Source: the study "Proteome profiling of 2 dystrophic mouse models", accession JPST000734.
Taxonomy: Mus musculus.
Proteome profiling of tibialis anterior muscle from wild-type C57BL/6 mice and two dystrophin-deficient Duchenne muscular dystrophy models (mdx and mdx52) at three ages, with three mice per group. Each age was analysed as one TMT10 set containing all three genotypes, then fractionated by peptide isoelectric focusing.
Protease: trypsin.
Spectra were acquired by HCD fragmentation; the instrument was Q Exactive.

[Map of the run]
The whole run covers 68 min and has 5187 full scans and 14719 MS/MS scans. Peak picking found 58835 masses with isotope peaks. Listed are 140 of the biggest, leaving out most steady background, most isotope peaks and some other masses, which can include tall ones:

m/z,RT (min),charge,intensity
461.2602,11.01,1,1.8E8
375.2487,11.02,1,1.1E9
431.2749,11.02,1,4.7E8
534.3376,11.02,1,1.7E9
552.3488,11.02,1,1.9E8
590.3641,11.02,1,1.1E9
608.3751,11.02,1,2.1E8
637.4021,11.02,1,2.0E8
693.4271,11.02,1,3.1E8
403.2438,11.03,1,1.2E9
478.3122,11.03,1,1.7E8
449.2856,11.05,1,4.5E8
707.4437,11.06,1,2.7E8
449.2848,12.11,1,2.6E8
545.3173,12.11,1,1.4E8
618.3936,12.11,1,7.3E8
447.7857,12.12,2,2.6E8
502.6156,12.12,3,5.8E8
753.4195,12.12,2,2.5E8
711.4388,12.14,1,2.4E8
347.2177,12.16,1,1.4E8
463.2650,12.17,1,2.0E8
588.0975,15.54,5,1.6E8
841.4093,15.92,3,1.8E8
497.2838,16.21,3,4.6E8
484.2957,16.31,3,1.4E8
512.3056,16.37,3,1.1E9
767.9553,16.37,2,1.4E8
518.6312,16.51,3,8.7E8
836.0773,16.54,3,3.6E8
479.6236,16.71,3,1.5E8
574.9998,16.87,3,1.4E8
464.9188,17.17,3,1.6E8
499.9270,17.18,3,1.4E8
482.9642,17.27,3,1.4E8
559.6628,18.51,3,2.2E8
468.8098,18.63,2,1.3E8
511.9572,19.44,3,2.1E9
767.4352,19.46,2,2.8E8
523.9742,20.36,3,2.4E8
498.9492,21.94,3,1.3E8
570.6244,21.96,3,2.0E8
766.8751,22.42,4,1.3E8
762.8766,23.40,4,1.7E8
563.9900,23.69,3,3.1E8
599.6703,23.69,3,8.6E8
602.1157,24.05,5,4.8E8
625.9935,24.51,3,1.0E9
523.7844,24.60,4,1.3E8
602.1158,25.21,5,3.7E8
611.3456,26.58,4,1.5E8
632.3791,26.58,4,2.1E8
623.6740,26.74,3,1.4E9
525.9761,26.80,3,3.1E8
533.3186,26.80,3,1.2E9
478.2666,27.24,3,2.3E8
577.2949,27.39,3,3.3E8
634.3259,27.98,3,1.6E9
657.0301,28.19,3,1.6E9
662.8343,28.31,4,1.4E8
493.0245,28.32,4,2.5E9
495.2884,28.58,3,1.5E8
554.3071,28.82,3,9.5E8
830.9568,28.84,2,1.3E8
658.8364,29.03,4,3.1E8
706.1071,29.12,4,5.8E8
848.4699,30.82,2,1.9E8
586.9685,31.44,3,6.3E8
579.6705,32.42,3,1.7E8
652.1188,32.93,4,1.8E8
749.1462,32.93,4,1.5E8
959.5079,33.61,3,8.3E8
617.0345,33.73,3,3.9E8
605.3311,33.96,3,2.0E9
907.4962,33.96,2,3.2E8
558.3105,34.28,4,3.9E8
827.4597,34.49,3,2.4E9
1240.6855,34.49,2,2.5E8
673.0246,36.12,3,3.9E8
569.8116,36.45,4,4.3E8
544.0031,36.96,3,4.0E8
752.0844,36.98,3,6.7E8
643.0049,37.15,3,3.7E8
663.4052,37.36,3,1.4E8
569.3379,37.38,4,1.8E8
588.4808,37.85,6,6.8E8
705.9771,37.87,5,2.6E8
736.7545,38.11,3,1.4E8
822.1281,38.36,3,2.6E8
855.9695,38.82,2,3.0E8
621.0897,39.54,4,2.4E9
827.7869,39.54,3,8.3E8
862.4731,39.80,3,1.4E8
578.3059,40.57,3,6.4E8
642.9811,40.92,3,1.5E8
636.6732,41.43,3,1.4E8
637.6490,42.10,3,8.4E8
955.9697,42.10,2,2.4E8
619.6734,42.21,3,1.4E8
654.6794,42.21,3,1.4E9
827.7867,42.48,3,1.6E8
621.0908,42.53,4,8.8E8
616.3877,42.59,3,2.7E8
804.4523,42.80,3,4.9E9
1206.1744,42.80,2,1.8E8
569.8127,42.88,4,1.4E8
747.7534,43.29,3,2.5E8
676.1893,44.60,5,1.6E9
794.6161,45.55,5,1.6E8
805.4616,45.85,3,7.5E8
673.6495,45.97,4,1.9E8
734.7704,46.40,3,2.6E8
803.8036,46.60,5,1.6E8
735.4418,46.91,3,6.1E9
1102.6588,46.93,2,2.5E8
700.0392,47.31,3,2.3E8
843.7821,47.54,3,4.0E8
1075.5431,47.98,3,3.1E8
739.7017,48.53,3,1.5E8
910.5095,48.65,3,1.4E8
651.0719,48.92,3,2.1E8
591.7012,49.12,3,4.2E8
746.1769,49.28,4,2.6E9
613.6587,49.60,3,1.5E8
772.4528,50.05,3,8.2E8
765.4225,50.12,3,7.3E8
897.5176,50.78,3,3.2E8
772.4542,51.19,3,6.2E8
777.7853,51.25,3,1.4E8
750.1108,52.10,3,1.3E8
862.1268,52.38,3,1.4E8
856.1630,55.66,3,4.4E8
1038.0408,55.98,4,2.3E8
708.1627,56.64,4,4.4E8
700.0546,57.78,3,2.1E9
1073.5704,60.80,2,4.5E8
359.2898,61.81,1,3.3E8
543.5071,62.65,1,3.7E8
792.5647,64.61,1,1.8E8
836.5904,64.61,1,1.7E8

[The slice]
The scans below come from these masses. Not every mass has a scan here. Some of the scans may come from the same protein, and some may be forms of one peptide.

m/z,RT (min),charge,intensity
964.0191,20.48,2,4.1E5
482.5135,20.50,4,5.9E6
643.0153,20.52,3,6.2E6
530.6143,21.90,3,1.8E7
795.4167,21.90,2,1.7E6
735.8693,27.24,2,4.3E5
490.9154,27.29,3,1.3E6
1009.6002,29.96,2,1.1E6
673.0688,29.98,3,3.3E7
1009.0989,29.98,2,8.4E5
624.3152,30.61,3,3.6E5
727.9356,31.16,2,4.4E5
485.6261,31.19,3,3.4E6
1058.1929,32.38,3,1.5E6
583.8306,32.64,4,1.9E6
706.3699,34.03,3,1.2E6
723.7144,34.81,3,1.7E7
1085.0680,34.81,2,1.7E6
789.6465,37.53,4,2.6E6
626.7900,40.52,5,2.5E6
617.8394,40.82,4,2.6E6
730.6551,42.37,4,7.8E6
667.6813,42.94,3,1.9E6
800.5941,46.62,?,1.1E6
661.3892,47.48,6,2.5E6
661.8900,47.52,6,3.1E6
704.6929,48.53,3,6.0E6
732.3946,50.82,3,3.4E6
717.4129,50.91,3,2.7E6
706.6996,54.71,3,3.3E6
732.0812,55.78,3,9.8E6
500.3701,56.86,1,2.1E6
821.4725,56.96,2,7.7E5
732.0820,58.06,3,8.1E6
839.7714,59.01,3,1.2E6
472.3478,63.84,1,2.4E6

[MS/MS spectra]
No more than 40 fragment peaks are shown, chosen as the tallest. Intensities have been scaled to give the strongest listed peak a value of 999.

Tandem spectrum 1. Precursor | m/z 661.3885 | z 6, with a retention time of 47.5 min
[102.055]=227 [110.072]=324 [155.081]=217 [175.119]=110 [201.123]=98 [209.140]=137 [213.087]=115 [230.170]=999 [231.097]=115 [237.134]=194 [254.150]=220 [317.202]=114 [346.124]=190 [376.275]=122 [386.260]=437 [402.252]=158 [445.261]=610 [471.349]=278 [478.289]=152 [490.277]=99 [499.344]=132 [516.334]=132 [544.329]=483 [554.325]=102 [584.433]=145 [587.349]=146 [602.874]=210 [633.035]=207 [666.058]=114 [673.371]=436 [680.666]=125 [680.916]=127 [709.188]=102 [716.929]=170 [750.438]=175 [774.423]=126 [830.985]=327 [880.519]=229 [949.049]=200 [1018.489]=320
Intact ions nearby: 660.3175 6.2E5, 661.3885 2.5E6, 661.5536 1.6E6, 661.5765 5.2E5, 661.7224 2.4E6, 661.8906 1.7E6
Assigned peaks:
102.055  immonium E
110.072  immonium H
155.081  int(PG)
209.140  int(VH-CO)
213.087  int(ET-H2O)
230.170  whole tag
231.097  int(ET)
237.134  int(VH)
254.150  int(PGV)
317.202  b(1)
346.124  int(TED)
376.275  y(1)
402.252  y(6)³⁺
445.261  b(2)
471.349  int(LK[+229.1629])
478.289  y(8)³⁺
490.277  int(PGVVH)
516.334  a(3)
544.329  b(3)
554.325  y(10)³⁺
584.433  int(ILK[+229.1629])
587.349  y(11)³⁺
602.874  y(6)²⁺
633.035  y(12)³⁺
666.058  y(13)³⁺
673.371  b(4)
716.929  y(8)²⁺
750.438  y(16)³⁺
774.423  b(5)
830.985  y(10)²⁺
880.519  y(11)²⁺
949.049  y(12)²⁺
1018.489  b(7)
Likeliest peptide: [+229.1629]-SQVETEDLILK[+229.1629]PGVVHVIDIDRGEEK[+229.1629]K[+229.1629]
Confidence: 99%
Protein: Aquaporin-4 (Aqp4, P55088)

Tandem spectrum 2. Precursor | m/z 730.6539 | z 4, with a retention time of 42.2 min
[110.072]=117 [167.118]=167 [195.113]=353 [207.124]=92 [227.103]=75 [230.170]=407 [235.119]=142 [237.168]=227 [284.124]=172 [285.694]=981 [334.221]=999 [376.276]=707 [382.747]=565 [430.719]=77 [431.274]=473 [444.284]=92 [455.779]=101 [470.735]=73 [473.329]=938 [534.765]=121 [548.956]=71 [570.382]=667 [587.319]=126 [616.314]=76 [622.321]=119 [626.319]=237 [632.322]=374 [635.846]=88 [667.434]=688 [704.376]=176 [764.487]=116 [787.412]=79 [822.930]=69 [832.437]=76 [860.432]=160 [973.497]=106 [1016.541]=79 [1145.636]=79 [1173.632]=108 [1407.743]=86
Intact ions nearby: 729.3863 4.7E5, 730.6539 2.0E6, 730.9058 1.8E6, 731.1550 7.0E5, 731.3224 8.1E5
Assigned peaks:
110.072  immonium H
167.118  int(PP-CO)
195.113  int(PP)
207.124  int(PH-CO)
227.103  int(PE)
230.170  whole tag
235.119  int(PH)
237.168  y(2)²⁺
284.124  int(PEG)
285.694  y(3)²⁺
334.221  y(4)²⁺
376.276  y(1)
382.747  y(5)²⁺
430.719  b(5)²⁺
431.274  y(6)²⁺
473.329  y(2)
570.382  y(3)
587.319  b(8)²⁺
635.846  b(9)²⁺
667.434  y(4)
704.376  b(10)²⁺
764.487  y(5)
787.412  b(12)-H2O²⁺
822.930  b(13)-H2O²⁺
832.437  a(5)
860.432  b(5)
1145.636  a(8)
1173.632  b(8)
1407.743  b(10)
Likeliest peptide: [+229.1629]-RTEEDLSLPHPSAPEGLPPPPPK[+229.1629]
Confidence: 99%
Protein: Xin actin-binding repeat-containing protein 1 (Xirp1, O70373)

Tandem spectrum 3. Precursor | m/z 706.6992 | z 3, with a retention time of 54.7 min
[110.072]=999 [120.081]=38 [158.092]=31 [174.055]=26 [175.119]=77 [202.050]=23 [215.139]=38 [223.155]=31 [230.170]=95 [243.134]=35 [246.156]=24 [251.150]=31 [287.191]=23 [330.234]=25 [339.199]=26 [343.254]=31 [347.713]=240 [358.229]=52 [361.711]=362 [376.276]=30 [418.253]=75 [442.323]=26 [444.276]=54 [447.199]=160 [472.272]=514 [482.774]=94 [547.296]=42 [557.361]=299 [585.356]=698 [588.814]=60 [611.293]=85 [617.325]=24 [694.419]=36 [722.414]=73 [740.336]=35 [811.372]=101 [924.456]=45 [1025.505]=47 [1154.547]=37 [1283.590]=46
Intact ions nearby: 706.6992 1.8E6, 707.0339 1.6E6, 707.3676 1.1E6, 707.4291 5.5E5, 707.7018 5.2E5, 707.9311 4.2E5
Assigned peaks:
110.072  immonium H
120.081  immonium F
158.092  y(1)-NH3
175.119  y(1)
215.139  int(TL)
223.155  int(LH-CO)
230.170  whole tag
243.134  int(LE)
246.156  y(2)
251.150  int(LH)
287.191  b(1)
330.234  a(2)
358.229  b(2)
361.711  b(5)²⁺
418.253  b(6)²⁺
444.276  a(3)
447.199  y(3)-NH3
472.272  b(3)
482.774  b(7)²⁺
547.296  b(8)²⁺
557.361  a(4)
585.356  b(4)
588.814  b(9)-H2O²⁺
611.293  y(4)
694.419  a(5)
722.414  b(5)
740.336  y(5)
811.372  y(6)
924.456  y(7)
1025.505  y(8)
1154.547  y(9)
1283.590  y(10)
Likeliest peptide: [+229.1629]-GANLHLEETLAEFW[+31.9898]AR
Confidence: 90%
Protein: Glypican-1 (Gpc1, Q9QZF2)

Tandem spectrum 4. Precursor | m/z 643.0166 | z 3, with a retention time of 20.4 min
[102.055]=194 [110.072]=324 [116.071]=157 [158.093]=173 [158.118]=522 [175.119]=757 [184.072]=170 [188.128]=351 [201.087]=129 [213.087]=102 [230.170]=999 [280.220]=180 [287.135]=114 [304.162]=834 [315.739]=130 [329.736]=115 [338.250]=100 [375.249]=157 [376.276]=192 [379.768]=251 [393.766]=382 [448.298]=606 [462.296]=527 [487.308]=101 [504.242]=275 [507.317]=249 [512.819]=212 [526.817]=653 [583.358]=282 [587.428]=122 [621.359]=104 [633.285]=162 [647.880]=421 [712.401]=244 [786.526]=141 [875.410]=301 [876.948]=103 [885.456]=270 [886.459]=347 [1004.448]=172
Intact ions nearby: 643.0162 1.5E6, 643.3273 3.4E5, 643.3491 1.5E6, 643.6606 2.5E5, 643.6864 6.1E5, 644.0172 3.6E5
Assigned peaks:
102.055  immonium E
110.072  immonium H
158.093  y(1)-NH3
175.119  y(1)
201.087  int(EA)
230.170  whole tag
287.135  y(2)-NH3
304.162  y(2)
329.736  b(2)²⁺
393.766  b(3)²⁺
462.296  b(4)²⁺
504.242  y(4)
526.817  b(5)²⁺
583.358  b(6)²⁺
587.428  b(1)
633.285  y(5)
647.880  b(7)²⁺
712.401  b(8)²⁺
786.526  b(3)
875.410  y(7)
1004.448  y(8)
Likeliest peptide: [+229.1629]-K[+229.1629]AQHELEEAEER
Confidence: 99%
Protein: Myosin-3 (Myh3, P13541)

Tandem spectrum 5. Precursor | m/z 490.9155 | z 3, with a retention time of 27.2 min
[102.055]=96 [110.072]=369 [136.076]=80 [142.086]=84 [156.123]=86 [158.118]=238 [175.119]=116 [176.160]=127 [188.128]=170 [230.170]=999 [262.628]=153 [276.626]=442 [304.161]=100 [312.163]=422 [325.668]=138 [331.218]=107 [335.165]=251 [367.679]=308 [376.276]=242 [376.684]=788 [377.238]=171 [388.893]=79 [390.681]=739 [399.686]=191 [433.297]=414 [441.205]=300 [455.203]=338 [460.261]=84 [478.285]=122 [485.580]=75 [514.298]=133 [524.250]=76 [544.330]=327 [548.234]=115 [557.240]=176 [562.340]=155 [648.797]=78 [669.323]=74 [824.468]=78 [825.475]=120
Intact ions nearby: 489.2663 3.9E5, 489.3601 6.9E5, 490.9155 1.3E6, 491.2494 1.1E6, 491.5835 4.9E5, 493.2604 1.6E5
Assigned peaks:
102.055  immonium E
110.072  immonium H
230.170  whole tag
376.276  y(1)
377.238  b(1)
390.681  b(4)²⁺
433.297  y(2)
455.203  b(5)²⁺
514.298  b(2)
544.330  y(3)-H2O
548.234  b(7)²⁺
562.340  y(3)
Likeliest peptide: [+229.1629]-FHVEEEGK[+229.1629] + a calcium ion in place of two protons (+37.947 Da) (site open)
Confidence: 90%
Protein: Phosphoglycerate kinase 1 (Pgk1, P09411) (or a close relative)

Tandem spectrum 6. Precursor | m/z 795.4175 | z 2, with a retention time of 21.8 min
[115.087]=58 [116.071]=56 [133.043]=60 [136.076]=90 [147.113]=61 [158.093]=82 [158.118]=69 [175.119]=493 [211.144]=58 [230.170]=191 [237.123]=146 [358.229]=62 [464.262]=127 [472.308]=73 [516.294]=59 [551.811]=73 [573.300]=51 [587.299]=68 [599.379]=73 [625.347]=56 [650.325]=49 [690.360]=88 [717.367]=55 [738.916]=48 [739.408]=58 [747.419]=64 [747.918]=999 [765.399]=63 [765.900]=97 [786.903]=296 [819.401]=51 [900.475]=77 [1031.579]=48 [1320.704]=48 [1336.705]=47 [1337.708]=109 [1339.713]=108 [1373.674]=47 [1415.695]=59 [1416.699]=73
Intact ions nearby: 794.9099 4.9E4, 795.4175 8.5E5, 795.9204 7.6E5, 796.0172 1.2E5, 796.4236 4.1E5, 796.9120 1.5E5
Assigned peaks:
133.043  immonium C(cam)
158.093  y(1)-NH3
175.119  y(1)
230.170  whole tag
358.229  b(1)
587.299  b(7)²⁺
690.360  y(5)
786.903  precursor-NH3²⁺
819.401  y(6)
900.475  b(5)
Likeliest peptide: [+229.1629]-QRQEELC[+57.0215]LER
Confidence: 99%
Protein: Retinol-binding protein 4 (Rbp4, Q00724)

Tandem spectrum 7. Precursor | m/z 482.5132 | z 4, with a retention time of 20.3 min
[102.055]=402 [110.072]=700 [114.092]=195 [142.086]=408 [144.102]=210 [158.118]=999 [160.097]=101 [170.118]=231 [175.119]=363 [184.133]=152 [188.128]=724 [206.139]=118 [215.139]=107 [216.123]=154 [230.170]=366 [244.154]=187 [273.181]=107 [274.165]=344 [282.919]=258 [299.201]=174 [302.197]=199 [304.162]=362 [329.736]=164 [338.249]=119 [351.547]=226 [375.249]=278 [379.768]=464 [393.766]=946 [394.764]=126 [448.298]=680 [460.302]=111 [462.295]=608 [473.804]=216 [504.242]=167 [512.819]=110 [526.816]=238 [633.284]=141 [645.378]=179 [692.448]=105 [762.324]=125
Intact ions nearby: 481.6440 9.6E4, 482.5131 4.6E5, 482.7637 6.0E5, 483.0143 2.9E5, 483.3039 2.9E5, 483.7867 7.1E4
The same neutral mass as scan 4, at another charge and at about the same time. Recurring here: scan 4's b(2)²⁺, b(3)²⁺, b(4)²⁺, b(5)²⁺, y(1), y(2), y(4) and y(5).
Assigned peaks:
102.055  immonium E
110.072  immonium H
175.119  y(1)
230.170  whole tag
304.162  y(2)
329.736  b(2)²⁺
351.547  b(5)³⁺
393.766  b(3)²⁺
462.295  b(4)²⁺
504.242  y(4)
526.816  b(5)²⁺
633.284  y(5)
762.324  y(6)
Likeliest peptide: [+229.1629]-K[+229.1629]AQHELEEAEER
Confidence: 99%
Protein: Myosin-3 (Myh3, P13541)

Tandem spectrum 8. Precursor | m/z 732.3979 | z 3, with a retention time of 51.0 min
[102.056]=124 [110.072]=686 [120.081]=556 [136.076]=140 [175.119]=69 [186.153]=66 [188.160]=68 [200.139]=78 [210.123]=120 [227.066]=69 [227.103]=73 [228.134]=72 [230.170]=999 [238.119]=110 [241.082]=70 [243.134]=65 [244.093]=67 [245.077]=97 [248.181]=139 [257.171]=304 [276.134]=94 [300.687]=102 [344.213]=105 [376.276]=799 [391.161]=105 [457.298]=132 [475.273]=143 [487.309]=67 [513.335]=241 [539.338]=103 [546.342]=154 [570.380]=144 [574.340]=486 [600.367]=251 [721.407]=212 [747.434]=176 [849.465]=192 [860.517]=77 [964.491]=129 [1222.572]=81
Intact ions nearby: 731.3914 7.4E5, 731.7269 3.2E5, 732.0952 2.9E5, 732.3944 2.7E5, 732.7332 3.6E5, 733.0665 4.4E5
Assigned peaks:
102.056  immonium E
110.072  immonium H
120.081  immonium F
227.066  int(DE-H2O)
230.170  whole tag
243.134  int(EL)
244.093  int(QD)
245.077  int(DE)
257.171  y(2)²⁺
276.134  int(FQ)
300.687  y(3)²⁺
376.276  y(1)
391.161  int(FQD)
475.273  b(3)
487.309  y(6)²⁺
513.335  y(2)
546.342  a(4)
574.340  b(4)
600.367  y(3)
721.407  b(5)
747.434  y(4)
849.465  b(6)
860.517  y(5)
964.491  b(7)
1222.572  b(9)
Likeliest peptide: [+229.1629]-STGVFQDEELLFSHK[+229.1629]
Confidence: 99%
Protein: WASH complex subunit 2 (Washc2, Q6PGL7)

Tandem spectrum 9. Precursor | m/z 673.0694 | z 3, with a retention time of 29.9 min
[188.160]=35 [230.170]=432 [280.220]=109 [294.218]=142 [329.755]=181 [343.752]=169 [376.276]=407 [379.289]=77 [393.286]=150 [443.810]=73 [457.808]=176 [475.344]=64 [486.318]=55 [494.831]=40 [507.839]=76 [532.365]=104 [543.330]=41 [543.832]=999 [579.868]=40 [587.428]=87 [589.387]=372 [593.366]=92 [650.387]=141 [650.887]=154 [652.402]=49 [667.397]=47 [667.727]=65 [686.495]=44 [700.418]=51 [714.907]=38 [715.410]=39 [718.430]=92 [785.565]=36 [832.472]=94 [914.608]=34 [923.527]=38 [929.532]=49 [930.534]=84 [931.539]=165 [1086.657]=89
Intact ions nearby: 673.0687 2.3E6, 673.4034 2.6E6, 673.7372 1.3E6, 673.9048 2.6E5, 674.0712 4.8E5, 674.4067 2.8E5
Assigned peaks:
230.170  whole tag
294.218  b(1)²⁺
343.752  b(2)²⁺
376.276  y(1)
393.286  b(3)²⁺
457.808  b(4)²⁺
475.344  y(2)
486.318  b(5)²⁺
532.365  y(3)
543.832  b(6)²⁺
587.428  b(1)
589.387  y(4)
593.366  b(7)²⁺
650.387  b(8)²⁺
650.887  b(8)²⁺ isotope
667.397  precursor-NH3³⁺
667.727  precursor-NH3³⁺ isotope
686.495  b(2)
700.418  y(5)-H2O
714.907  b(9)²⁺
715.410  b(9)²⁺ isotope
718.430  y(5)
785.565  b(3)
832.472  y(6)
914.608  b(4)
931.539  y(7)
1086.657  b(6)
Likeliest peptide: [+229.1629]-K[+229.1629]VVEGDVNEGGVK[+229.1629]
Confidence: 99%
Protein: Receptor expression-enhancing protein (Reep1, A0A1D5RLF1)

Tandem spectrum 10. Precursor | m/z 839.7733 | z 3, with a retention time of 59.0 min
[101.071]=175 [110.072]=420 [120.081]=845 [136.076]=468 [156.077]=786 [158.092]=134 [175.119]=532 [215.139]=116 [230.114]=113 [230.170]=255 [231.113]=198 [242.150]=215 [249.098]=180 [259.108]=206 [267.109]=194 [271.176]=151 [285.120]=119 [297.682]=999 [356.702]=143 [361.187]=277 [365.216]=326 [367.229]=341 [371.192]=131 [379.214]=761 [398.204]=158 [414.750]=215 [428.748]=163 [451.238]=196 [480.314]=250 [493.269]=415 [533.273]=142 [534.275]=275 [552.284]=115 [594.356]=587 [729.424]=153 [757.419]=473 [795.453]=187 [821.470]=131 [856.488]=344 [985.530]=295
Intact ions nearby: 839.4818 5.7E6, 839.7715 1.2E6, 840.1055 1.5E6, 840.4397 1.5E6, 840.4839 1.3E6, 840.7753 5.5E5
Assigned peaks:
101.071  immonium Q
110.072  immonium H
120.081  immonium F
136.076  immonium Y
156.077  y(1)
230.114  int(TQ)
230.170  whole tag
242.150  int(LQ)
267.109  y(2)-H2O
285.120  y(2)
297.682  b(3)²⁺
367.229  b(1)
371.192  int(LQE)
379.214  b(4)²⁺
398.204  y(3)
428.748  b(5)²⁺
480.314  b(2)
493.269  b(6)²⁺
594.356  b(3)
729.424  a(4)
757.419  b(4)
856.488  b(5)
985.530  b(6)
Likeliest peptide: [+229.1629]-HLNYVEFTQFLQELQLEH
Confidence: 99%
Protein: Electrogenic aspartate/glutamate antiporter SLC25A12, mitochondrial (Slc25a12, Q8BH59)

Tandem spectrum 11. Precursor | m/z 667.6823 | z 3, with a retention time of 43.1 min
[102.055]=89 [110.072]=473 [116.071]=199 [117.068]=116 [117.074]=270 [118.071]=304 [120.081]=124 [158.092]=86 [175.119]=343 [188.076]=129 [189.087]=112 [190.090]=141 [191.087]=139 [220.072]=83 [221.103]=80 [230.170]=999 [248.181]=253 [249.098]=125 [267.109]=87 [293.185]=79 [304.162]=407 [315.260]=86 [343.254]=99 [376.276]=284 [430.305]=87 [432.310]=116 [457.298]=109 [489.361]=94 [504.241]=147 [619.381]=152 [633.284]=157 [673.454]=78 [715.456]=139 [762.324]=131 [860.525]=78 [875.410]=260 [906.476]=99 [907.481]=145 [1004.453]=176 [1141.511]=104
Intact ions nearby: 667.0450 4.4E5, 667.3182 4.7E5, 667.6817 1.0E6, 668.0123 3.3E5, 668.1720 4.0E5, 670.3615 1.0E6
Relative to scan 4, this peptide measures about 74.00 Da heavier. Shared peaks include that scan's y(1), y(2), y(4), y(5), y(7) and y(8). Shifted by that mass: that scan's b(3) to 860.525 (b(5) here).
Assigned peaks:
102.055  immonium E
110.072  immonium H
120.081  immonium F
158.092  y(1)-NH3
175.119  y(1)
230.170  whole tag
304.162  y(2)
504.241  y(4)
633.284  y(5)
762.324  y(6)
860.525  b(5)
875.410  y(7)
1004.453  y(8)
1141.511  y(9)
Likeliest peptide: FRK[+229.1629]AQHELEEAEER
Confidence: 99%
Protein: Myosin-3 (Myh3, P13541)

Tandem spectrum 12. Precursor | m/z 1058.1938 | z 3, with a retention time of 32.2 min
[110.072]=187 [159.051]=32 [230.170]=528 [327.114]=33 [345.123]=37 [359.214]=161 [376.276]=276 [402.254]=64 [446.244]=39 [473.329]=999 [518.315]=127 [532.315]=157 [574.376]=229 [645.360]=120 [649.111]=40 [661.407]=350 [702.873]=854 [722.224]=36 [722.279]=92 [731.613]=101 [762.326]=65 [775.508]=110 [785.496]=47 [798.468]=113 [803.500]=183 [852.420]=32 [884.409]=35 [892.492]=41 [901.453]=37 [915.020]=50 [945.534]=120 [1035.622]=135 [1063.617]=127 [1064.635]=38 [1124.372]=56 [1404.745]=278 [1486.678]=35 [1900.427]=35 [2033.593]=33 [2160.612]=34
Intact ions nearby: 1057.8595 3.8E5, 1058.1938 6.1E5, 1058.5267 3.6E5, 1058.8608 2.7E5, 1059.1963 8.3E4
Assigned peaks:
110.072  immonium H
230.170  whole tag
327.114  int(PSC[+57.0215]-H2O)
345.123  int(PSC[+57.0215])
359.214  b(1)
376.276  y(1)
402.254  b(3)²⁺
446.244  b(2)
473.329  y(2)
532.315  b(5)²⁺
574.376  y(3)
645.360  b(7)²⁺
661.407  y(4)
702.873  b(8)²⁺
775.508  a(3)
785.496  b(3)-H2O
798.468  y(5)
803.500  b(3)
852.420  y(13)-CH4SO²⁺
884.409  y(13)²⁺
945.534  y(6)
1035.622  a(5)
1063.617  b(5)
1404.745  b(8)
Likeliest peptide: [+229.1629]-ESK[+229.1629]PYPEDPSC[+57.0215]TM[+15.9949]TEFHSTPK[+229.1629] at M+1
Confidence: 85%
Alternatives: [+229.1629]-ESK[+229.1629]PYPEDP[+15.9949]SC[+57.0215]TMTEFHSTPK[+229.1629] at M+1 10%
Protein: Aminopeptidase N (Anpep, P97449)

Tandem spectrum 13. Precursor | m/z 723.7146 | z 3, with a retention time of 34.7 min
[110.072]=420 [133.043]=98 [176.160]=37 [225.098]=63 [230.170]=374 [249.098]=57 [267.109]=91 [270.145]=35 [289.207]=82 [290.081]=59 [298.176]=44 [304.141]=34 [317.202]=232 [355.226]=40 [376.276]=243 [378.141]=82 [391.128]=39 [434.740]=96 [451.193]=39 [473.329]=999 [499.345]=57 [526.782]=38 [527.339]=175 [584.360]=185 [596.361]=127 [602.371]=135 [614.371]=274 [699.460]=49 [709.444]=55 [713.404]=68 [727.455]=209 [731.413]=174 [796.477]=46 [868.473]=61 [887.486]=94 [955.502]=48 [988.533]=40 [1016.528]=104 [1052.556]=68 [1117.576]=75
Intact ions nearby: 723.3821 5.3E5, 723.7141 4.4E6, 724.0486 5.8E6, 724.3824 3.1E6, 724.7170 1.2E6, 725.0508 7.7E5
Assigned peaks:
110.072  immonium H
133.043  immonium C(cam)
225.098  int(SH)
230.170  whole tag
249.098  int(HE-H2O)
267.109  int(HE)
289.207  a(1)
290.081  int(C[+57.0215]E)
298.176  int(PIS)
317.202  b(1)
376.276  y(1)
391.128  int(C[+57.0215]ET)
434.740  y(5)²⁺
451.193  int(PSHE)
473.329  y(2)
499.345  a(3)
526.782  y(7)²⁺
527.339  b(3)
584.360  y(3)-H2O
596.361  b(4)-H2O
602.371  y(3)
614.371  b(4)
699.460  a(5)
709.444  b(5)-H2O
713.404  y(4)-H2O
727.455  b(5)
731.413  y(4)
868.473  y(5)
887.486  b(6)
955.502  y(6)
988.533  a(7)
1016.528  b(7)
1052.556  y(7)
1117.576  b(8)
Likeliest peptide: [+229.1629]-SPISLC[+57.0215]ETPSHEEPK[+229.1629]
Confidence: 99%
Protein: Palladin (Palld, Q9ET54)

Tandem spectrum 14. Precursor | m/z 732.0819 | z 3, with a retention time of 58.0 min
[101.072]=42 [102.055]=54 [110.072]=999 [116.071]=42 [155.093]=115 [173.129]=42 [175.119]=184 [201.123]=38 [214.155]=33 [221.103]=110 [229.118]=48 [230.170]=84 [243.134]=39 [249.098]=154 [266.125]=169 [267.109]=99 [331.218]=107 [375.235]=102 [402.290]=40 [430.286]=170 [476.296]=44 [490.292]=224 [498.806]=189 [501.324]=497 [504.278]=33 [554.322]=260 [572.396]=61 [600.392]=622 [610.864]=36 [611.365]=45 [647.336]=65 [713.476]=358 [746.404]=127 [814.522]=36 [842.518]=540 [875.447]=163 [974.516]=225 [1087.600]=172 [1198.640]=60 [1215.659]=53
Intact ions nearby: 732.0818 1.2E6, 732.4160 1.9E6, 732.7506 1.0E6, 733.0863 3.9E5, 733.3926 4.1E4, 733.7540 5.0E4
Assigned peaks:
101.072  immonium Q
102.055  immonium E
110.072  immonium H
173.129  int(TV-CO)
175.119  y(1)
201.123  int(TV)
229.118  int(VE)
230.170  whole tag
243.134  int(LE)
249.098  int(EH-H2O)
266.125  int(HQ)
267.109  int(EH)
331.218  b(1)
375.235  y(3)
402.290  a(2)
430.286  b(2)
490.292  b(7)²⁺
501.324  b(3)
504.278  y(4)
554.322  b(8)²⁺
572.396  a(4)
600.392  b(4)
610.864  b(9)²⁺
611.365  b(9)²⁺ isotope
647.336  y(5)
713.476  b(5)
746.404  y(6)
814.522  a(6)
842.518  b(6)
875.447  y(7)
974.516  y(8)
1087.600  y(9)
1198.640  y(10)-NH3
1215.659  y(10)
Likeliest peptide: [+229.1629]-TVAVLEHQLVEVE[+14.0157]ETVR
Confidence: 85%
Alternatives: something unlisted 15%
Protein: Tripartite motif-containing protein 72 (Trim72, Q1XH17)

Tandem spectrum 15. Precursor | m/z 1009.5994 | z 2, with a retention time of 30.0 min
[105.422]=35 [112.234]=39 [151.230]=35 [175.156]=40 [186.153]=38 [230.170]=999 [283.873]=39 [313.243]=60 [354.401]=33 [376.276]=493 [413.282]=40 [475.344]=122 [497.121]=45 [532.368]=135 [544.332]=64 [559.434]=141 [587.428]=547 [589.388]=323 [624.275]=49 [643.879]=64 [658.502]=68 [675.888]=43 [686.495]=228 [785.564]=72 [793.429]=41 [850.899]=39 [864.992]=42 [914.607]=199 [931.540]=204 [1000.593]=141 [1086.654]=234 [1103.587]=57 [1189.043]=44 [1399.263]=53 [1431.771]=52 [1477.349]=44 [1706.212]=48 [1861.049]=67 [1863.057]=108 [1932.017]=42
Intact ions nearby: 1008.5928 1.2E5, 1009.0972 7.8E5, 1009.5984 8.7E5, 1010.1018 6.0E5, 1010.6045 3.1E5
Assigned peaks:
230.170  whole tag
376.276  y(1)
475.344  y(2)
532.368  y(3)
559.434  a(1)
587.428  b(1)
589.388  y(4)
658.502  a(2)
686.495  b(2)
785.564  b(3)
914.607  b(4)
931.540  y(7)
1000.593  precursor-NH3²⁺
1086.654  b(6)
1103.587  y(9)
Likeliest peptide: [+229.1629]-K[+229.1629]VVEGDVNEGGVK[+229.1629] at M+1
Confidence: 99%
Protein: Receptor expression-enhancing protein (Reep1, A0A1D5RLF1)

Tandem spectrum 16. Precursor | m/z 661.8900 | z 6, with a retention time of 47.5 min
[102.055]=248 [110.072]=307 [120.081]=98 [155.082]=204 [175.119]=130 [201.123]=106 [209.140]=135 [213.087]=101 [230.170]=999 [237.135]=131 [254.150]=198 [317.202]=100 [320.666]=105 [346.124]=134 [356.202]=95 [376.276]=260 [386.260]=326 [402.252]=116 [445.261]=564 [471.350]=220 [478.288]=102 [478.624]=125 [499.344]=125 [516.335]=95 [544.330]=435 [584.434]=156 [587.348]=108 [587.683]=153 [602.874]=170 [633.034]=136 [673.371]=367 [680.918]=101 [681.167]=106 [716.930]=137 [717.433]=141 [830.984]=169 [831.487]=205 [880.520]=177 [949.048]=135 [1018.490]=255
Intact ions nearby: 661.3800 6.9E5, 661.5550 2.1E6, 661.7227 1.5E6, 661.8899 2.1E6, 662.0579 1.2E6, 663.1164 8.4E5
Assigned peaks:
102.055  immonium E
110.072  immonium H
155.082  int(PG)
209.140  int(VH-CO)
230.170  whole tag
237.135  int(VH)
254.150  int(PGV)
317.202  b(1)
346.124  int(TED)
376.276  y(1)
402.252  y(6)³⁺
445.261  b(2)
471.350  int(LK[+229.1629])
478.288  y(8)³⁺
478.624  y(8)³⁺ isotope
516.335  a(3)
544.330  b(3)
584.434  int(ILK[+229.1629])
587.348  y(11)³⁺
587.683  y(11)³⁺ isotope
602.874  y(6)²⁺
633.034  y(12)³⁺
673.371  b(4)
716.930  y(8)²⁺
717.433  y(8)²⁺ isotope
830.984  y(10)²⁺
831.487  y(10)²⁺ isotope
880.520  y(11)²⁺
949.048  y(12)²⁺
1018.490  b(7)
Likeliest peptide: [+229.1629]-SQVETEDLILK[+229.1629]PGVVHVIDIDRGEEK[+229.1629]K[+229.1629] at M+3
Confidence: 90%
Protein: Aquaporin-4 (Aqp4, P55088)

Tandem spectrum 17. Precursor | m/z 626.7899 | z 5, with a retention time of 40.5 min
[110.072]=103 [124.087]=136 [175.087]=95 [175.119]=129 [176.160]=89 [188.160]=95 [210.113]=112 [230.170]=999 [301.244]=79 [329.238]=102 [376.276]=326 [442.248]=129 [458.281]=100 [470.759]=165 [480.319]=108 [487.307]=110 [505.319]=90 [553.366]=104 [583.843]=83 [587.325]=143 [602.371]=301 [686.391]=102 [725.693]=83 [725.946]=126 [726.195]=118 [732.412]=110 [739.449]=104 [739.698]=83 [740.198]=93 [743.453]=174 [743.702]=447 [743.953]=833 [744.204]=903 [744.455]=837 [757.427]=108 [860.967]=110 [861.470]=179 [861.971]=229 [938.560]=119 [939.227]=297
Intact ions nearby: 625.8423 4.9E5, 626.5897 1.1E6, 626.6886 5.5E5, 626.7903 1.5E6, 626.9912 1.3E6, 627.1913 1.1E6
Assigned peaks:
230.170  whole tag
301.244  a(1)
329.238  b(1)
376.276  y(1)
458.281  b(2)
480.319  y(4)²⁺
487.307  y(2)-H2O
505.319  y(2)
553.366  y(8)³⁺
587.325  b(3)
602.371  y(3)
686.391  b(4)
757.427  b(5)
Likeliest peptide: [+229.1629]-VEEVAVK[+229.1629]EEIK[+229.1629]VEK[+229.1629]PEK[+229.1629] at M+1
Confidence: 99%
Protein: Neurofilament medium polypeptide (Nefm, P08553)

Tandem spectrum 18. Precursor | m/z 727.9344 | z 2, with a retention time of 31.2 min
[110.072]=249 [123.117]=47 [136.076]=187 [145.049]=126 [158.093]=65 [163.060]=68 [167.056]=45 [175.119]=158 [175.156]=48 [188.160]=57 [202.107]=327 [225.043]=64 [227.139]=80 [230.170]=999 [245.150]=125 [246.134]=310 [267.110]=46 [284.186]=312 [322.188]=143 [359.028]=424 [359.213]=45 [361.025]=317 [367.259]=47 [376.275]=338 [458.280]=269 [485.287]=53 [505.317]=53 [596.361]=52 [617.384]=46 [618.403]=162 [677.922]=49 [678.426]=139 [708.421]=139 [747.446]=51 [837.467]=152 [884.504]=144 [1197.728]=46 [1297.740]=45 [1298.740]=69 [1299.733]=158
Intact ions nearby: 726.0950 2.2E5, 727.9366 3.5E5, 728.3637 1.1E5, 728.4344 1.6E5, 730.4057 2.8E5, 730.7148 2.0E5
Assigned peaks:
110.072  immonium H
230.170  whole tag
376.275  y(1)
458.280  b(2)
505.317  y(2)
618.403  y(3)
708.421  b(4)
747.446  y(4)
837.467  b(5)
884.504  y(5)
Likeliest peptide: [+229.1629]-DIIHELEK[+229.1629]
Confidence: 99%
Protein: BAR/IMD domain-containing adapter protein 2-like 1 (Baiap2l1, Q9DBJ3)

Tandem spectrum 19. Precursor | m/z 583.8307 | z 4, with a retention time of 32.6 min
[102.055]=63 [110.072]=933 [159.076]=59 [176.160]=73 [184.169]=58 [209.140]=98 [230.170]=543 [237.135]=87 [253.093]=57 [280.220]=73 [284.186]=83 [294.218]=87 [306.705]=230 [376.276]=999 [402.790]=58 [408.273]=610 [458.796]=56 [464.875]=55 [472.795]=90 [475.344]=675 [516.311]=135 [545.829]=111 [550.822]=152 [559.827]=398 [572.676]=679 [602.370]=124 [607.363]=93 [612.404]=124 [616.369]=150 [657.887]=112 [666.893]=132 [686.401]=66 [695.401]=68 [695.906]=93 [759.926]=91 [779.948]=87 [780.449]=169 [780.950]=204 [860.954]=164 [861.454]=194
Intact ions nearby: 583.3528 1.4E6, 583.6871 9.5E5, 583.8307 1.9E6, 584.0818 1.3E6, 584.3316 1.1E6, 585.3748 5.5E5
Assigned peaks:
102.055  immonium E
110.072  immonium H
159.076  int(TG)
209.140  int(HV-CO)
230.170  whole tag
237.135  int(HV)
253.093  int(DH)
294.218  b(1)²⁺
306.705  y(3)²⁺
376.276  y(1)
408.273  b(3)²⁺
472.795  b(4)²⁺
475.344  y(2)
516.311  b(5)²⁺
550.822  b(6)-H2O²⁺
559.827  b(6)²⁺
607.363  b(7)-H2O²⁺
612.404  y(3)
616.369  b(7)²⁺
657.887  b(8)-H2O²⁺
666.893  b(8)²⁺
686.401  b(9)-H2O²⁺
695.401  b(9)²⁺
695.906  b(9)²⁺ isotope
759.926  b(10)²⁺
860.954  b(12)²⁺
861.454  b(12)²⁺ isotope
Likeliest peptide: [+229.1629]-K[+229.1629]IDESSLTGESDHVK[+229.1629]
Confidence: 99%
Protein: Plasma membrane calcium-transporting ATPase 1 (Atp2b1, G5E829) (or a close relative)

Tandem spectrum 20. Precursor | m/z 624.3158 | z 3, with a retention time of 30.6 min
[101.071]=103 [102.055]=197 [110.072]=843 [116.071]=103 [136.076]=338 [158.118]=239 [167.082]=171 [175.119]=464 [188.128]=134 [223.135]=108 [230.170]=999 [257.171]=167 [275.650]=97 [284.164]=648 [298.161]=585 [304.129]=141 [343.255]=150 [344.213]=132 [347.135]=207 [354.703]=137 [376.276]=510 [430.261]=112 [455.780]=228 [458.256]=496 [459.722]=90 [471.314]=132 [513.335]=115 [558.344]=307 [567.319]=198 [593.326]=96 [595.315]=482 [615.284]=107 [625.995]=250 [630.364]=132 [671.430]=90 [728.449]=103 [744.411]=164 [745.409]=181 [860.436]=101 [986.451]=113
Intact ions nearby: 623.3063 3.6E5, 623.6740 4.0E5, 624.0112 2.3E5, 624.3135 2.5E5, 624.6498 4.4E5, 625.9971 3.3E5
Assigned peaks:
102.055  immonium E
110.072  immonium H
175.119  y(1)
230.170  whole tag
298.161  b(3)²⁺
344.213  b(1)
354.703  b(4)²⁺
430.261  a(2)
458.256  b(2)
567.319  a(3)
595.315  b(3)
615.284  y(5)-CH4SO
986.451  y(8)-CH4SO
Likeliest peptide: [+229.1629]-NNHLIEEINNEM[+15.9949]R
Confidence: 90%
Protein: Protein mono-ADP-ribosyltransferase PARP14 (Parp14, Q2EMV9)

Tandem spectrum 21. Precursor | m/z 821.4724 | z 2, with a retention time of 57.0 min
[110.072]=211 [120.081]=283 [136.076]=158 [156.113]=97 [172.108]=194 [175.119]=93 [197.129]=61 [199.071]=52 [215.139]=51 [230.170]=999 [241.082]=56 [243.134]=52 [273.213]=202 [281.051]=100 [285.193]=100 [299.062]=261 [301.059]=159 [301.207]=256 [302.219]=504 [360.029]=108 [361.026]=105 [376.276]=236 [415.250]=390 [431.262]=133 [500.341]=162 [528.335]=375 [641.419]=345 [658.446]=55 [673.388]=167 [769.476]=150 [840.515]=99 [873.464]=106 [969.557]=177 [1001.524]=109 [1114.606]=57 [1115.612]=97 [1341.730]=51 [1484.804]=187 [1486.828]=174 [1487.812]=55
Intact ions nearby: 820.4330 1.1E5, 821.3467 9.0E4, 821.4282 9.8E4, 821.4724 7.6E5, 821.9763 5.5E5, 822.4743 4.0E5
Assigned peaks:
175.119  y(1)
230.170  whole tag
273.213  a(1)
301.207  b(1)
415.250  b(2)
431.262  y(3)
500.341  a(3)
528.335  b(3)
641.419  b(4)
673.388  y(5)
769.476  b(5)
840.515  b(6)
873.464  y(7)
969.557  b(7)
1001.524  y(8)
1114.606  y(9)
1341.730  y(11)
Likeliest peptide: [+229.1629]-ANLLQAEVE[+14.0157]E[+14.0157]LR
Confidence: 65%
Alternatives: [+229.1629]-ANLLQAEVE[+14.0157]ELR[+14.0157] 20%
Protein: Myosin-3 (Myh3, P13541)

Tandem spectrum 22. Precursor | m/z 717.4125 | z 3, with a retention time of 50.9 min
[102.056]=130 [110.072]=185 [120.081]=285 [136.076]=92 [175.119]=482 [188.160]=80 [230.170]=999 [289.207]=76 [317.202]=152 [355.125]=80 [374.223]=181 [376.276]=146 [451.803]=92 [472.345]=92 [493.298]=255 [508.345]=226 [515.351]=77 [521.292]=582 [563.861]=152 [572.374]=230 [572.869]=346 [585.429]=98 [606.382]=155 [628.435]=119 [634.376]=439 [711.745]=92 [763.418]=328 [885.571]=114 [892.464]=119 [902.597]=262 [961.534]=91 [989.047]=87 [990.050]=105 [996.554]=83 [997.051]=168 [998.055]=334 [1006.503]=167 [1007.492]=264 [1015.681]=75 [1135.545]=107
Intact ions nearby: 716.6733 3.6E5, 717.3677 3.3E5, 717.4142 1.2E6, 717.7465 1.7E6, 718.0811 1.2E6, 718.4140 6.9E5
Assigned peaks:
102.056  immonium E
120.081  immonium F
230.170  whole tag
289.207  a(1)
317.202  b(1)
374.223  b(2)
493.298  a(3)
521.292  b(3)
606.382  a(4)
634.376  b(4)
763.418  b(5)
892.464  b(6)
Likeliest peptide: [+229.1629]-SGFLEELLGDK[+229.1629]LVTGGG
Confidence: 60%
Alternatives: something unlisted 40%
Protein: Nucleoredoxin (Nxn, P97346), if the peptide is right

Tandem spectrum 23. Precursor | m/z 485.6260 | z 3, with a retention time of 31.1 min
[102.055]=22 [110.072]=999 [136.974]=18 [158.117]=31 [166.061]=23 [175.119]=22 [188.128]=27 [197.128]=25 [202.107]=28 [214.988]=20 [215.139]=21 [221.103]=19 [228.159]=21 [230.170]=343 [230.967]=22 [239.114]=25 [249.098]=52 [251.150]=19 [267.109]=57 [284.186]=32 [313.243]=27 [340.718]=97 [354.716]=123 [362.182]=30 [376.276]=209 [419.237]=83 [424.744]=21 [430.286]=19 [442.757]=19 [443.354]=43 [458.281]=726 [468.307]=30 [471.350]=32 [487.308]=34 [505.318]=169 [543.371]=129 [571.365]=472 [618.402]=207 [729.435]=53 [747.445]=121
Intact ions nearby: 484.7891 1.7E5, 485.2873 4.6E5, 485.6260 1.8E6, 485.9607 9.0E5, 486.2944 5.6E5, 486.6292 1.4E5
Same neutral mass as scan 18, at another charge and at about the same time. Recurring here: that scan's b(2), y(1), y(2), y(3) and y(4).
Assigned peaks:
102.055  immonium E
110.072  immonium H
230.170  whole tag
239.114  int(HE-CO)
249.098  int(HE-H2O)
251.150  int(IH)
267.109  int(HE)
354.716  b(4)²⁺
376.276  y(1)
419.237  b(5)²⁺
430.286  a(2)
442.757  y(5)²⁺
458.281  b(2)
487.308  y(2)-H2O
505.318  y(2)
543.371  a(3)
571.365  b(3)
618.402  y(3)
729.435  y(4)-H2O
747.445  y(4)
Likeliest peptide: [+229.1629]-DIIHELEK[+229.1629]
Confidence: 99%
Protein: BAR/IMD domain-containing adapter protein 2-like 1 (Baiap2l1, Q9DBJ3)

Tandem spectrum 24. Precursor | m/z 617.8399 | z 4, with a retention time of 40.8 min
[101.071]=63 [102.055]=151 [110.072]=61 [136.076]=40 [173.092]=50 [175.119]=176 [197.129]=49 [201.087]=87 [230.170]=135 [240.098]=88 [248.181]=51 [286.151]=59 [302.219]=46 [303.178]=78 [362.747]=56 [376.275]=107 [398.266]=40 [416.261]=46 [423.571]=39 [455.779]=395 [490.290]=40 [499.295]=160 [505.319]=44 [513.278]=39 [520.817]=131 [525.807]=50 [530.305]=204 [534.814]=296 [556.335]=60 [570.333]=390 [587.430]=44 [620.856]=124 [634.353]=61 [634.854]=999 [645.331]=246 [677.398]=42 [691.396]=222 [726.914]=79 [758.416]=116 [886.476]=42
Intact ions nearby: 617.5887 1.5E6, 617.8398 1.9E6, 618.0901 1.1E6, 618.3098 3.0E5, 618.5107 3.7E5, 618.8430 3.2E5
Assigned peaks:
101.071  immonium Q
102.055  immonium E
110.072  immonium H
173.092  int(AE-CO)
175.119  y(1)
201.087  int(AE)
230.170  whole tag
286.151  y(2)-NH3
303.178  y(2)
362.747  b(2)²⁺
398.266  b(3)²⁺
416.261  y(3)
423.571  b(8)³⁺
455.779  b(4)²⁺
490.290  b(5)-H2O²⁺
499.295  b(5)²⁺
513.278  y(4)-NH3
525.807  b(6)-H2O²⁺
530.305  y(4)
534.814  b(6)²⁺
570.333  b(7)²⁺
587.430  b(1)
634.854  b(8)²⁺
645.331  y(5)
691.396  b(9)²⁺
726.914  b(10)²⁺
758.416  y(6)
886.476  y(7)
Likeliest peptide: [+229.1629]-K[+229.1629]HADSAAELAEQIDNLQR at M+1
Confidence: 99%
Protein: Myosin-3 (Myh3, P13541)

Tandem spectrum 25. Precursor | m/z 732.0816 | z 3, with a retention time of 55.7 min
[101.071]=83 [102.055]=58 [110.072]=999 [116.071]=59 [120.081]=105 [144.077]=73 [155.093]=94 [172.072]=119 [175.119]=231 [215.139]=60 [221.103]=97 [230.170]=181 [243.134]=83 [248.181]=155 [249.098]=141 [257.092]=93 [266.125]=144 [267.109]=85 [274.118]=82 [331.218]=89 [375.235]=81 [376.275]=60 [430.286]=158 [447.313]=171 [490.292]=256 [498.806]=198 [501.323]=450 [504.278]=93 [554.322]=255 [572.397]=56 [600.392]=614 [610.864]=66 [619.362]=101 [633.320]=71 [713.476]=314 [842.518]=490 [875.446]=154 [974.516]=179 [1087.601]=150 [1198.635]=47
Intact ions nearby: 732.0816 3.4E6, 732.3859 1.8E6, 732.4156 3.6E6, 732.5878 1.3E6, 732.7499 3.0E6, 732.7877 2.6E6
Same precursor as scan 14, but 2 min earlier. A modification may sit on another residue here, which would move the fragments between the two sites. Shared peaks include that scan's b(8)²⁺, b(9)²⁺, y(1), y(3), y(4), y(7), y(8) and y(9).
Assigned peaks:
101.071  immonium Q
102.055  immonium E
110.072  immonium H
175.119  y(1)
215.139  int(LE-CO)
230.170  whole tag
243.134  int(LE)
249.098  int(EH-H2O)
266.125  int(HQ)
267.109  int(EH)
331.218  b(1)
375.235  y(3)
430.286  b(2)
490.292  b(7)²⁺
501.323  b(3)
504.278  y(4)
554.322  b(8)²⁺
572.397  a(4)
600.392  b(4)
610.864  b(9)²⁺
633.320  y(5)
713.476  b(5)
842.518  b(6)
875.446  y(7)
974.516  y(8)
1087.601  y(9)
1198.635  y(10)-NH3
Likeliest peptide: [+229.1629]-TVAVLEHQLVE[+14.0157]VEETVR
Confidence: 85%
Alternatives: something unlisted 15%
Protein: Tripartite motif-containing protein 72 (Trim72, Q1XH17)

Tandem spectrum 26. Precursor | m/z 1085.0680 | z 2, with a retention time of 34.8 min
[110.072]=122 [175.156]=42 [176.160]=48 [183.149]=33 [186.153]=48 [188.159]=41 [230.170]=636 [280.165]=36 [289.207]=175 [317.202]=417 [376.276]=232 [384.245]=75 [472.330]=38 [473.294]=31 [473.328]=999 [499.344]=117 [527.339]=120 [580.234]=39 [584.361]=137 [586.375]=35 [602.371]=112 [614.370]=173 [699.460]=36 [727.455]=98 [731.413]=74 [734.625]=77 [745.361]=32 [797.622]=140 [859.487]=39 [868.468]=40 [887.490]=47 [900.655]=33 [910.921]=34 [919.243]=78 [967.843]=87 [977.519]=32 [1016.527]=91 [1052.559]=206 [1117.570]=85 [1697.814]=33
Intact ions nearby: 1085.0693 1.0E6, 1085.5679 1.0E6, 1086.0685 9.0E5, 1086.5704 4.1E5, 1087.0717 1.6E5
The same neutral mass as scan 13, in a different charge state and at about the same time. Shared peaks include scan 13's b(7), b(8), y(1), y(2), y(3), y(4), y(5) and y(7).
Assigned peaks:
110.072  immonium H
230.170  whole tag
289.207  a(1)
317.202  b(1)
376.276  y(1)
473.328  y(2)
499.344  a(3)
527.339  b(3)
580.234  int(PSHEE)
584.361  y(3)-H2O
586.375  a(4)
602.371  y(3)
614.370  b(4)
699.460  a(5)
727.455  b(5)
731.413  y(4)
859.487  a(6)
868.468  y(5)
887.490  b(6)
1016.527  b(7)
1052.559  y(7)
1117.570  b(8)
Likeliest peptide: [+229.1629]-SPISLC[+57.0215]ETPSHEEPK[+229.1629]
Confidence: 99%
Protein: Palladin (Palld, Q9ET54)

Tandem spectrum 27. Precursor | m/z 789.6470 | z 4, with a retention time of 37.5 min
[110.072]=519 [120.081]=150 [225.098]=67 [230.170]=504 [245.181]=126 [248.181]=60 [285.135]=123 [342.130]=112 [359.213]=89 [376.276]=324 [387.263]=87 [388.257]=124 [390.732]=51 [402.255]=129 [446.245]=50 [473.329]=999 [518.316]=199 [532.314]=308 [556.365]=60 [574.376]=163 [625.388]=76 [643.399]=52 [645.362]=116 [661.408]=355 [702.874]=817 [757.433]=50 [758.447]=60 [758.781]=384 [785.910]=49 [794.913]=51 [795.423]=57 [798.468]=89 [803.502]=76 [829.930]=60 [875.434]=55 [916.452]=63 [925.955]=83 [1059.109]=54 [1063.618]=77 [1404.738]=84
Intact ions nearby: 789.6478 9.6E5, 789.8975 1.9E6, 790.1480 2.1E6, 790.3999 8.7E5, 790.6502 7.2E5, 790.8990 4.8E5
Assigned peaks:
110.072  immonium H
120.081  immonium F
225.098  int(HS)
230.170  whole tag
285.135  int(FH)
342.130  int(PED)
359.213  b(1)
376.276  y(1)
390.732  y(5)-H2O²⁺
402.255  b(3)²⁺
446.245  b(2)
473.329  y(2)
532.314  b(5)²⁺
556.365  y(3)-H2O
574.376  y(3)
643.399  y(4)-H2O
645.362  b(7)²⁺
661.408  y(4)
702.874  b(8)²⁺
785.910  b(10)-H2O²⁺
794.913  b(10)²⁺
798.468  y(5)
803.502  b(3)
916.452  b(12)-H2O²⁺
1063.618  b(5)
1404.738  b(8)
Likeliest peptide: [+229.1629]-ESK[+229.1629]PYPEDPSC[+57.0215]TMTEFHSTPK[+229.1629]
Confidence: 99%
Protein: Aminopeptidase N (Anpep, P97449)

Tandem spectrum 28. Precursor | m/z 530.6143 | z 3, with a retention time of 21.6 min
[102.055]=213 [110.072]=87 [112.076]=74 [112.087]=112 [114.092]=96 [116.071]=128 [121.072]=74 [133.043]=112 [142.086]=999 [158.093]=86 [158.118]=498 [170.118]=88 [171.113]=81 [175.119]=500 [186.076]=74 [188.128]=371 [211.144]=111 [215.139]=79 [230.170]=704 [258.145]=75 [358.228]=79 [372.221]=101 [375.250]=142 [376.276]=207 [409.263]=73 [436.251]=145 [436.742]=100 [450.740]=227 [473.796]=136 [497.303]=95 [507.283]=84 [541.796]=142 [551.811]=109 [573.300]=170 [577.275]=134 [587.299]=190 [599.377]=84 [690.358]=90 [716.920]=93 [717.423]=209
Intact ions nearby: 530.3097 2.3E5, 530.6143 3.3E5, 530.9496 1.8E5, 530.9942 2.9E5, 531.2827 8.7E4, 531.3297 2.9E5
The same neutral mass as scan 6, at another charge and at about the same time. The peaks in common include that scan's b(1), b(7)²⁺, y(1) and y(5).
Assigned peaks:
102.055  immonium E
112.087  immonium R-NH3
133.043  immonium C(cam)
158.093  y(1)-NH3
175.119  y(1)
230.170  whole tag
358.228  b(1)
450.740  b(5)²⁺
497.303  b(2)-NH3
507.283  b(6)²⁺
577.275  y(4)
587.299  b(7)²⁺
690.358  y(5)
Likeliest peptide: [+229.1629]-QRQEELC[+57.0215]LER
Confidence: 99%
Protein: Retinol-binding protein 4 (Rbp4, Q00724)

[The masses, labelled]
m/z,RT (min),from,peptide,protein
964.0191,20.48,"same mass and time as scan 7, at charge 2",[+229.1629]-K[+229.1629]AQHELEEAEER,Myh3
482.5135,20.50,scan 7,[+229.1629]-K[+229.1629]AQHELEEAEER,Myh3
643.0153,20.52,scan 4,[+229.1629]-K[+229.1629]AQHELEEAEER,Myh3
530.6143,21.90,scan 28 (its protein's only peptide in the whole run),[+229.1629]-QRQEELC[+57.0215]LER,Rbp4 (rests on one peptide)
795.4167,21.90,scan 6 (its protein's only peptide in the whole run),[+229.1629]-QRQEELC[+57.0215]LER,Rbp4 (rests on one peptide)
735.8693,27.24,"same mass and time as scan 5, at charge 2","[+229.1629]-FHVEEEGK[+229.1629], carrying a calcium ion in place of two protons (+37.947 Da) at an undetermined site",Pgk1 (or a close relative)
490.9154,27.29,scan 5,"[+229.1629]-FHVEEEGK[+229.1629], carrying a calcium ion in place of two protons (+37.947 Da) at an undetermined site",Pgk1 (or a close relative)
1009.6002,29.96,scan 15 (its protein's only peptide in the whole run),[+229.1629]-K[+229.1629]VVEGDVNEGGVK[+229.1629] at M+1,Reep1 (rests on one peptide)
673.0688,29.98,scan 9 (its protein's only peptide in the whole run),[+229.1629]-K[+229.1629]VVEGDVNEGGVK[+229.1629],Reep1 (rests on one peptide)
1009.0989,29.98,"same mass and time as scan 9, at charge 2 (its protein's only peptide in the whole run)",[+229.1629]-K[+229.1629]VVEGDVNEGGVK[+229.1629],Reep1 (rests on one peptide)
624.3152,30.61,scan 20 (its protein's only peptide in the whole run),[+229.1629]-NNHLIEEINNEM[+15.9949]R,Parp14 (rests on one peptide)
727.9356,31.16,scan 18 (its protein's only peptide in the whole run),[+229.1629]-DIIHELEK[+229.1629],Baiap2l1 (rests on one peptide)
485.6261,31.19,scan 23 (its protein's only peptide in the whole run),[+229.1629]-DIIHELEK[+229.1629],Baiap2l1 (rests on one peptide)
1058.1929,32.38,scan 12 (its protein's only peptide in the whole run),[+229.1629]-ESK[+229.1629]PYPEDPSC[+57.0215]TM[+15.9949]TEFHSTPK[+229.1629] at M+1 (site uncertain),Anpep (rests on one peptide)
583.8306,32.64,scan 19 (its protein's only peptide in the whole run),[+229.1629]-K[+229.1629]IDESSLTGESDHVK[+229.1629],Atp2b1 (or a close relative) (rests on one peptide)
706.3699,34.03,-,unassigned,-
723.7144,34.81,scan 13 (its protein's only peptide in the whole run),[+229.1629]-SPISLC[+57.0215]ETPSHEEPK[+229.1629],Palld (rests on one peptide)
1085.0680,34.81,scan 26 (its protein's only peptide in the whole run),[+229.1629]-SPISLC[+57.0215]ETPSHEEPK[+229.1629],Palld (rests on one peptide)
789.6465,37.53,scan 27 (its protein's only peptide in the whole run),[+229.1629]-ESK[+229.1629]PYPEDPSC[+57.0215]TMTEFHSTPK[+229.1629],Anpep (rests on one peptide)
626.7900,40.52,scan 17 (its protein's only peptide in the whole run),[+229.1629]-VEEVAVK[+229.1629]EEIK[+229.1629]VEK[+229.1629]PEK[+229.1629] at M+1,Nefm (rests on one peptide)
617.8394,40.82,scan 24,[+229.1629]-K[+229.1629]HADSAAELAEQIDNLQR at M+1,Myh3
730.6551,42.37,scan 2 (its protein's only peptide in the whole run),[+229.1629]-RTEEDLSLPHPSAPEGLPPPPPK[+229.1629],Xirp1 (rests on one peptide)
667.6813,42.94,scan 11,FRK[+229.1629]AQHELEEAEER,Myh3
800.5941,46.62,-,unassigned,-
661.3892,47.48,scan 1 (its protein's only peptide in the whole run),[+229.1629]-SQVETEDLILK[+229.1629]PGVVHVIDIDRGEEK[+229.1629]K[+229.1629],Aqp4 (rests on one peptide)
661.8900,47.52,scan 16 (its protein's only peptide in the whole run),[+229.1629]-SQVETEDLILK[+229.1629]PGVVHVIDIDRGEEK[+229.1629]K[+229.1629] at M+3,Aqp4 (rests on one peptide)
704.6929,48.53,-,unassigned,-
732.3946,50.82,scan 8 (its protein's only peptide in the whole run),[+229.1629]-STGVFQDEELLFSHK[+229.1629],Washc2 (rests on one peptide)
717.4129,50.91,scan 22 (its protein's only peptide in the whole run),[+229.1629]-SGFLEELLGDK[+229.1629]LVTGGG (uncertain),"Nxn, if the peptide is right (rests on one peptide)"
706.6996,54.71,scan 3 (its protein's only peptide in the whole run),[+229.1629]-GANLHLEETLAEFW[+31.9898]AR,Gpc1 (rests on one peptide)
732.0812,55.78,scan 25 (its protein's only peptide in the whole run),[+229.1629]-TVAVLEHQLVE[+14.0157]VEETVR,Trim72 (rests on one peptide)
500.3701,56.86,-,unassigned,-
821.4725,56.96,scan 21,[+229.1629]-ANLLQAEVE[+14.0157]E[+14.0157]LR (site uncertain),Myh3
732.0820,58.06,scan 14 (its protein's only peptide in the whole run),[+229.1629]-TVAVLEHQLVEVE[+14.0157]ETVR,Trim72 (rests on one peptide)
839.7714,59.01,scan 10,[+229.1629]-HLNYVEFTQFLQELQLEH,Slc25a12
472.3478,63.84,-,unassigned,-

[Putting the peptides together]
- Scans 4, 7, 11, 21 and 24: 4 peptides of Myosin-3 (Myh3, P13541). These scans cover residues 1196-1213, 1679-1690 and 1897-1910 of its 1940 residues.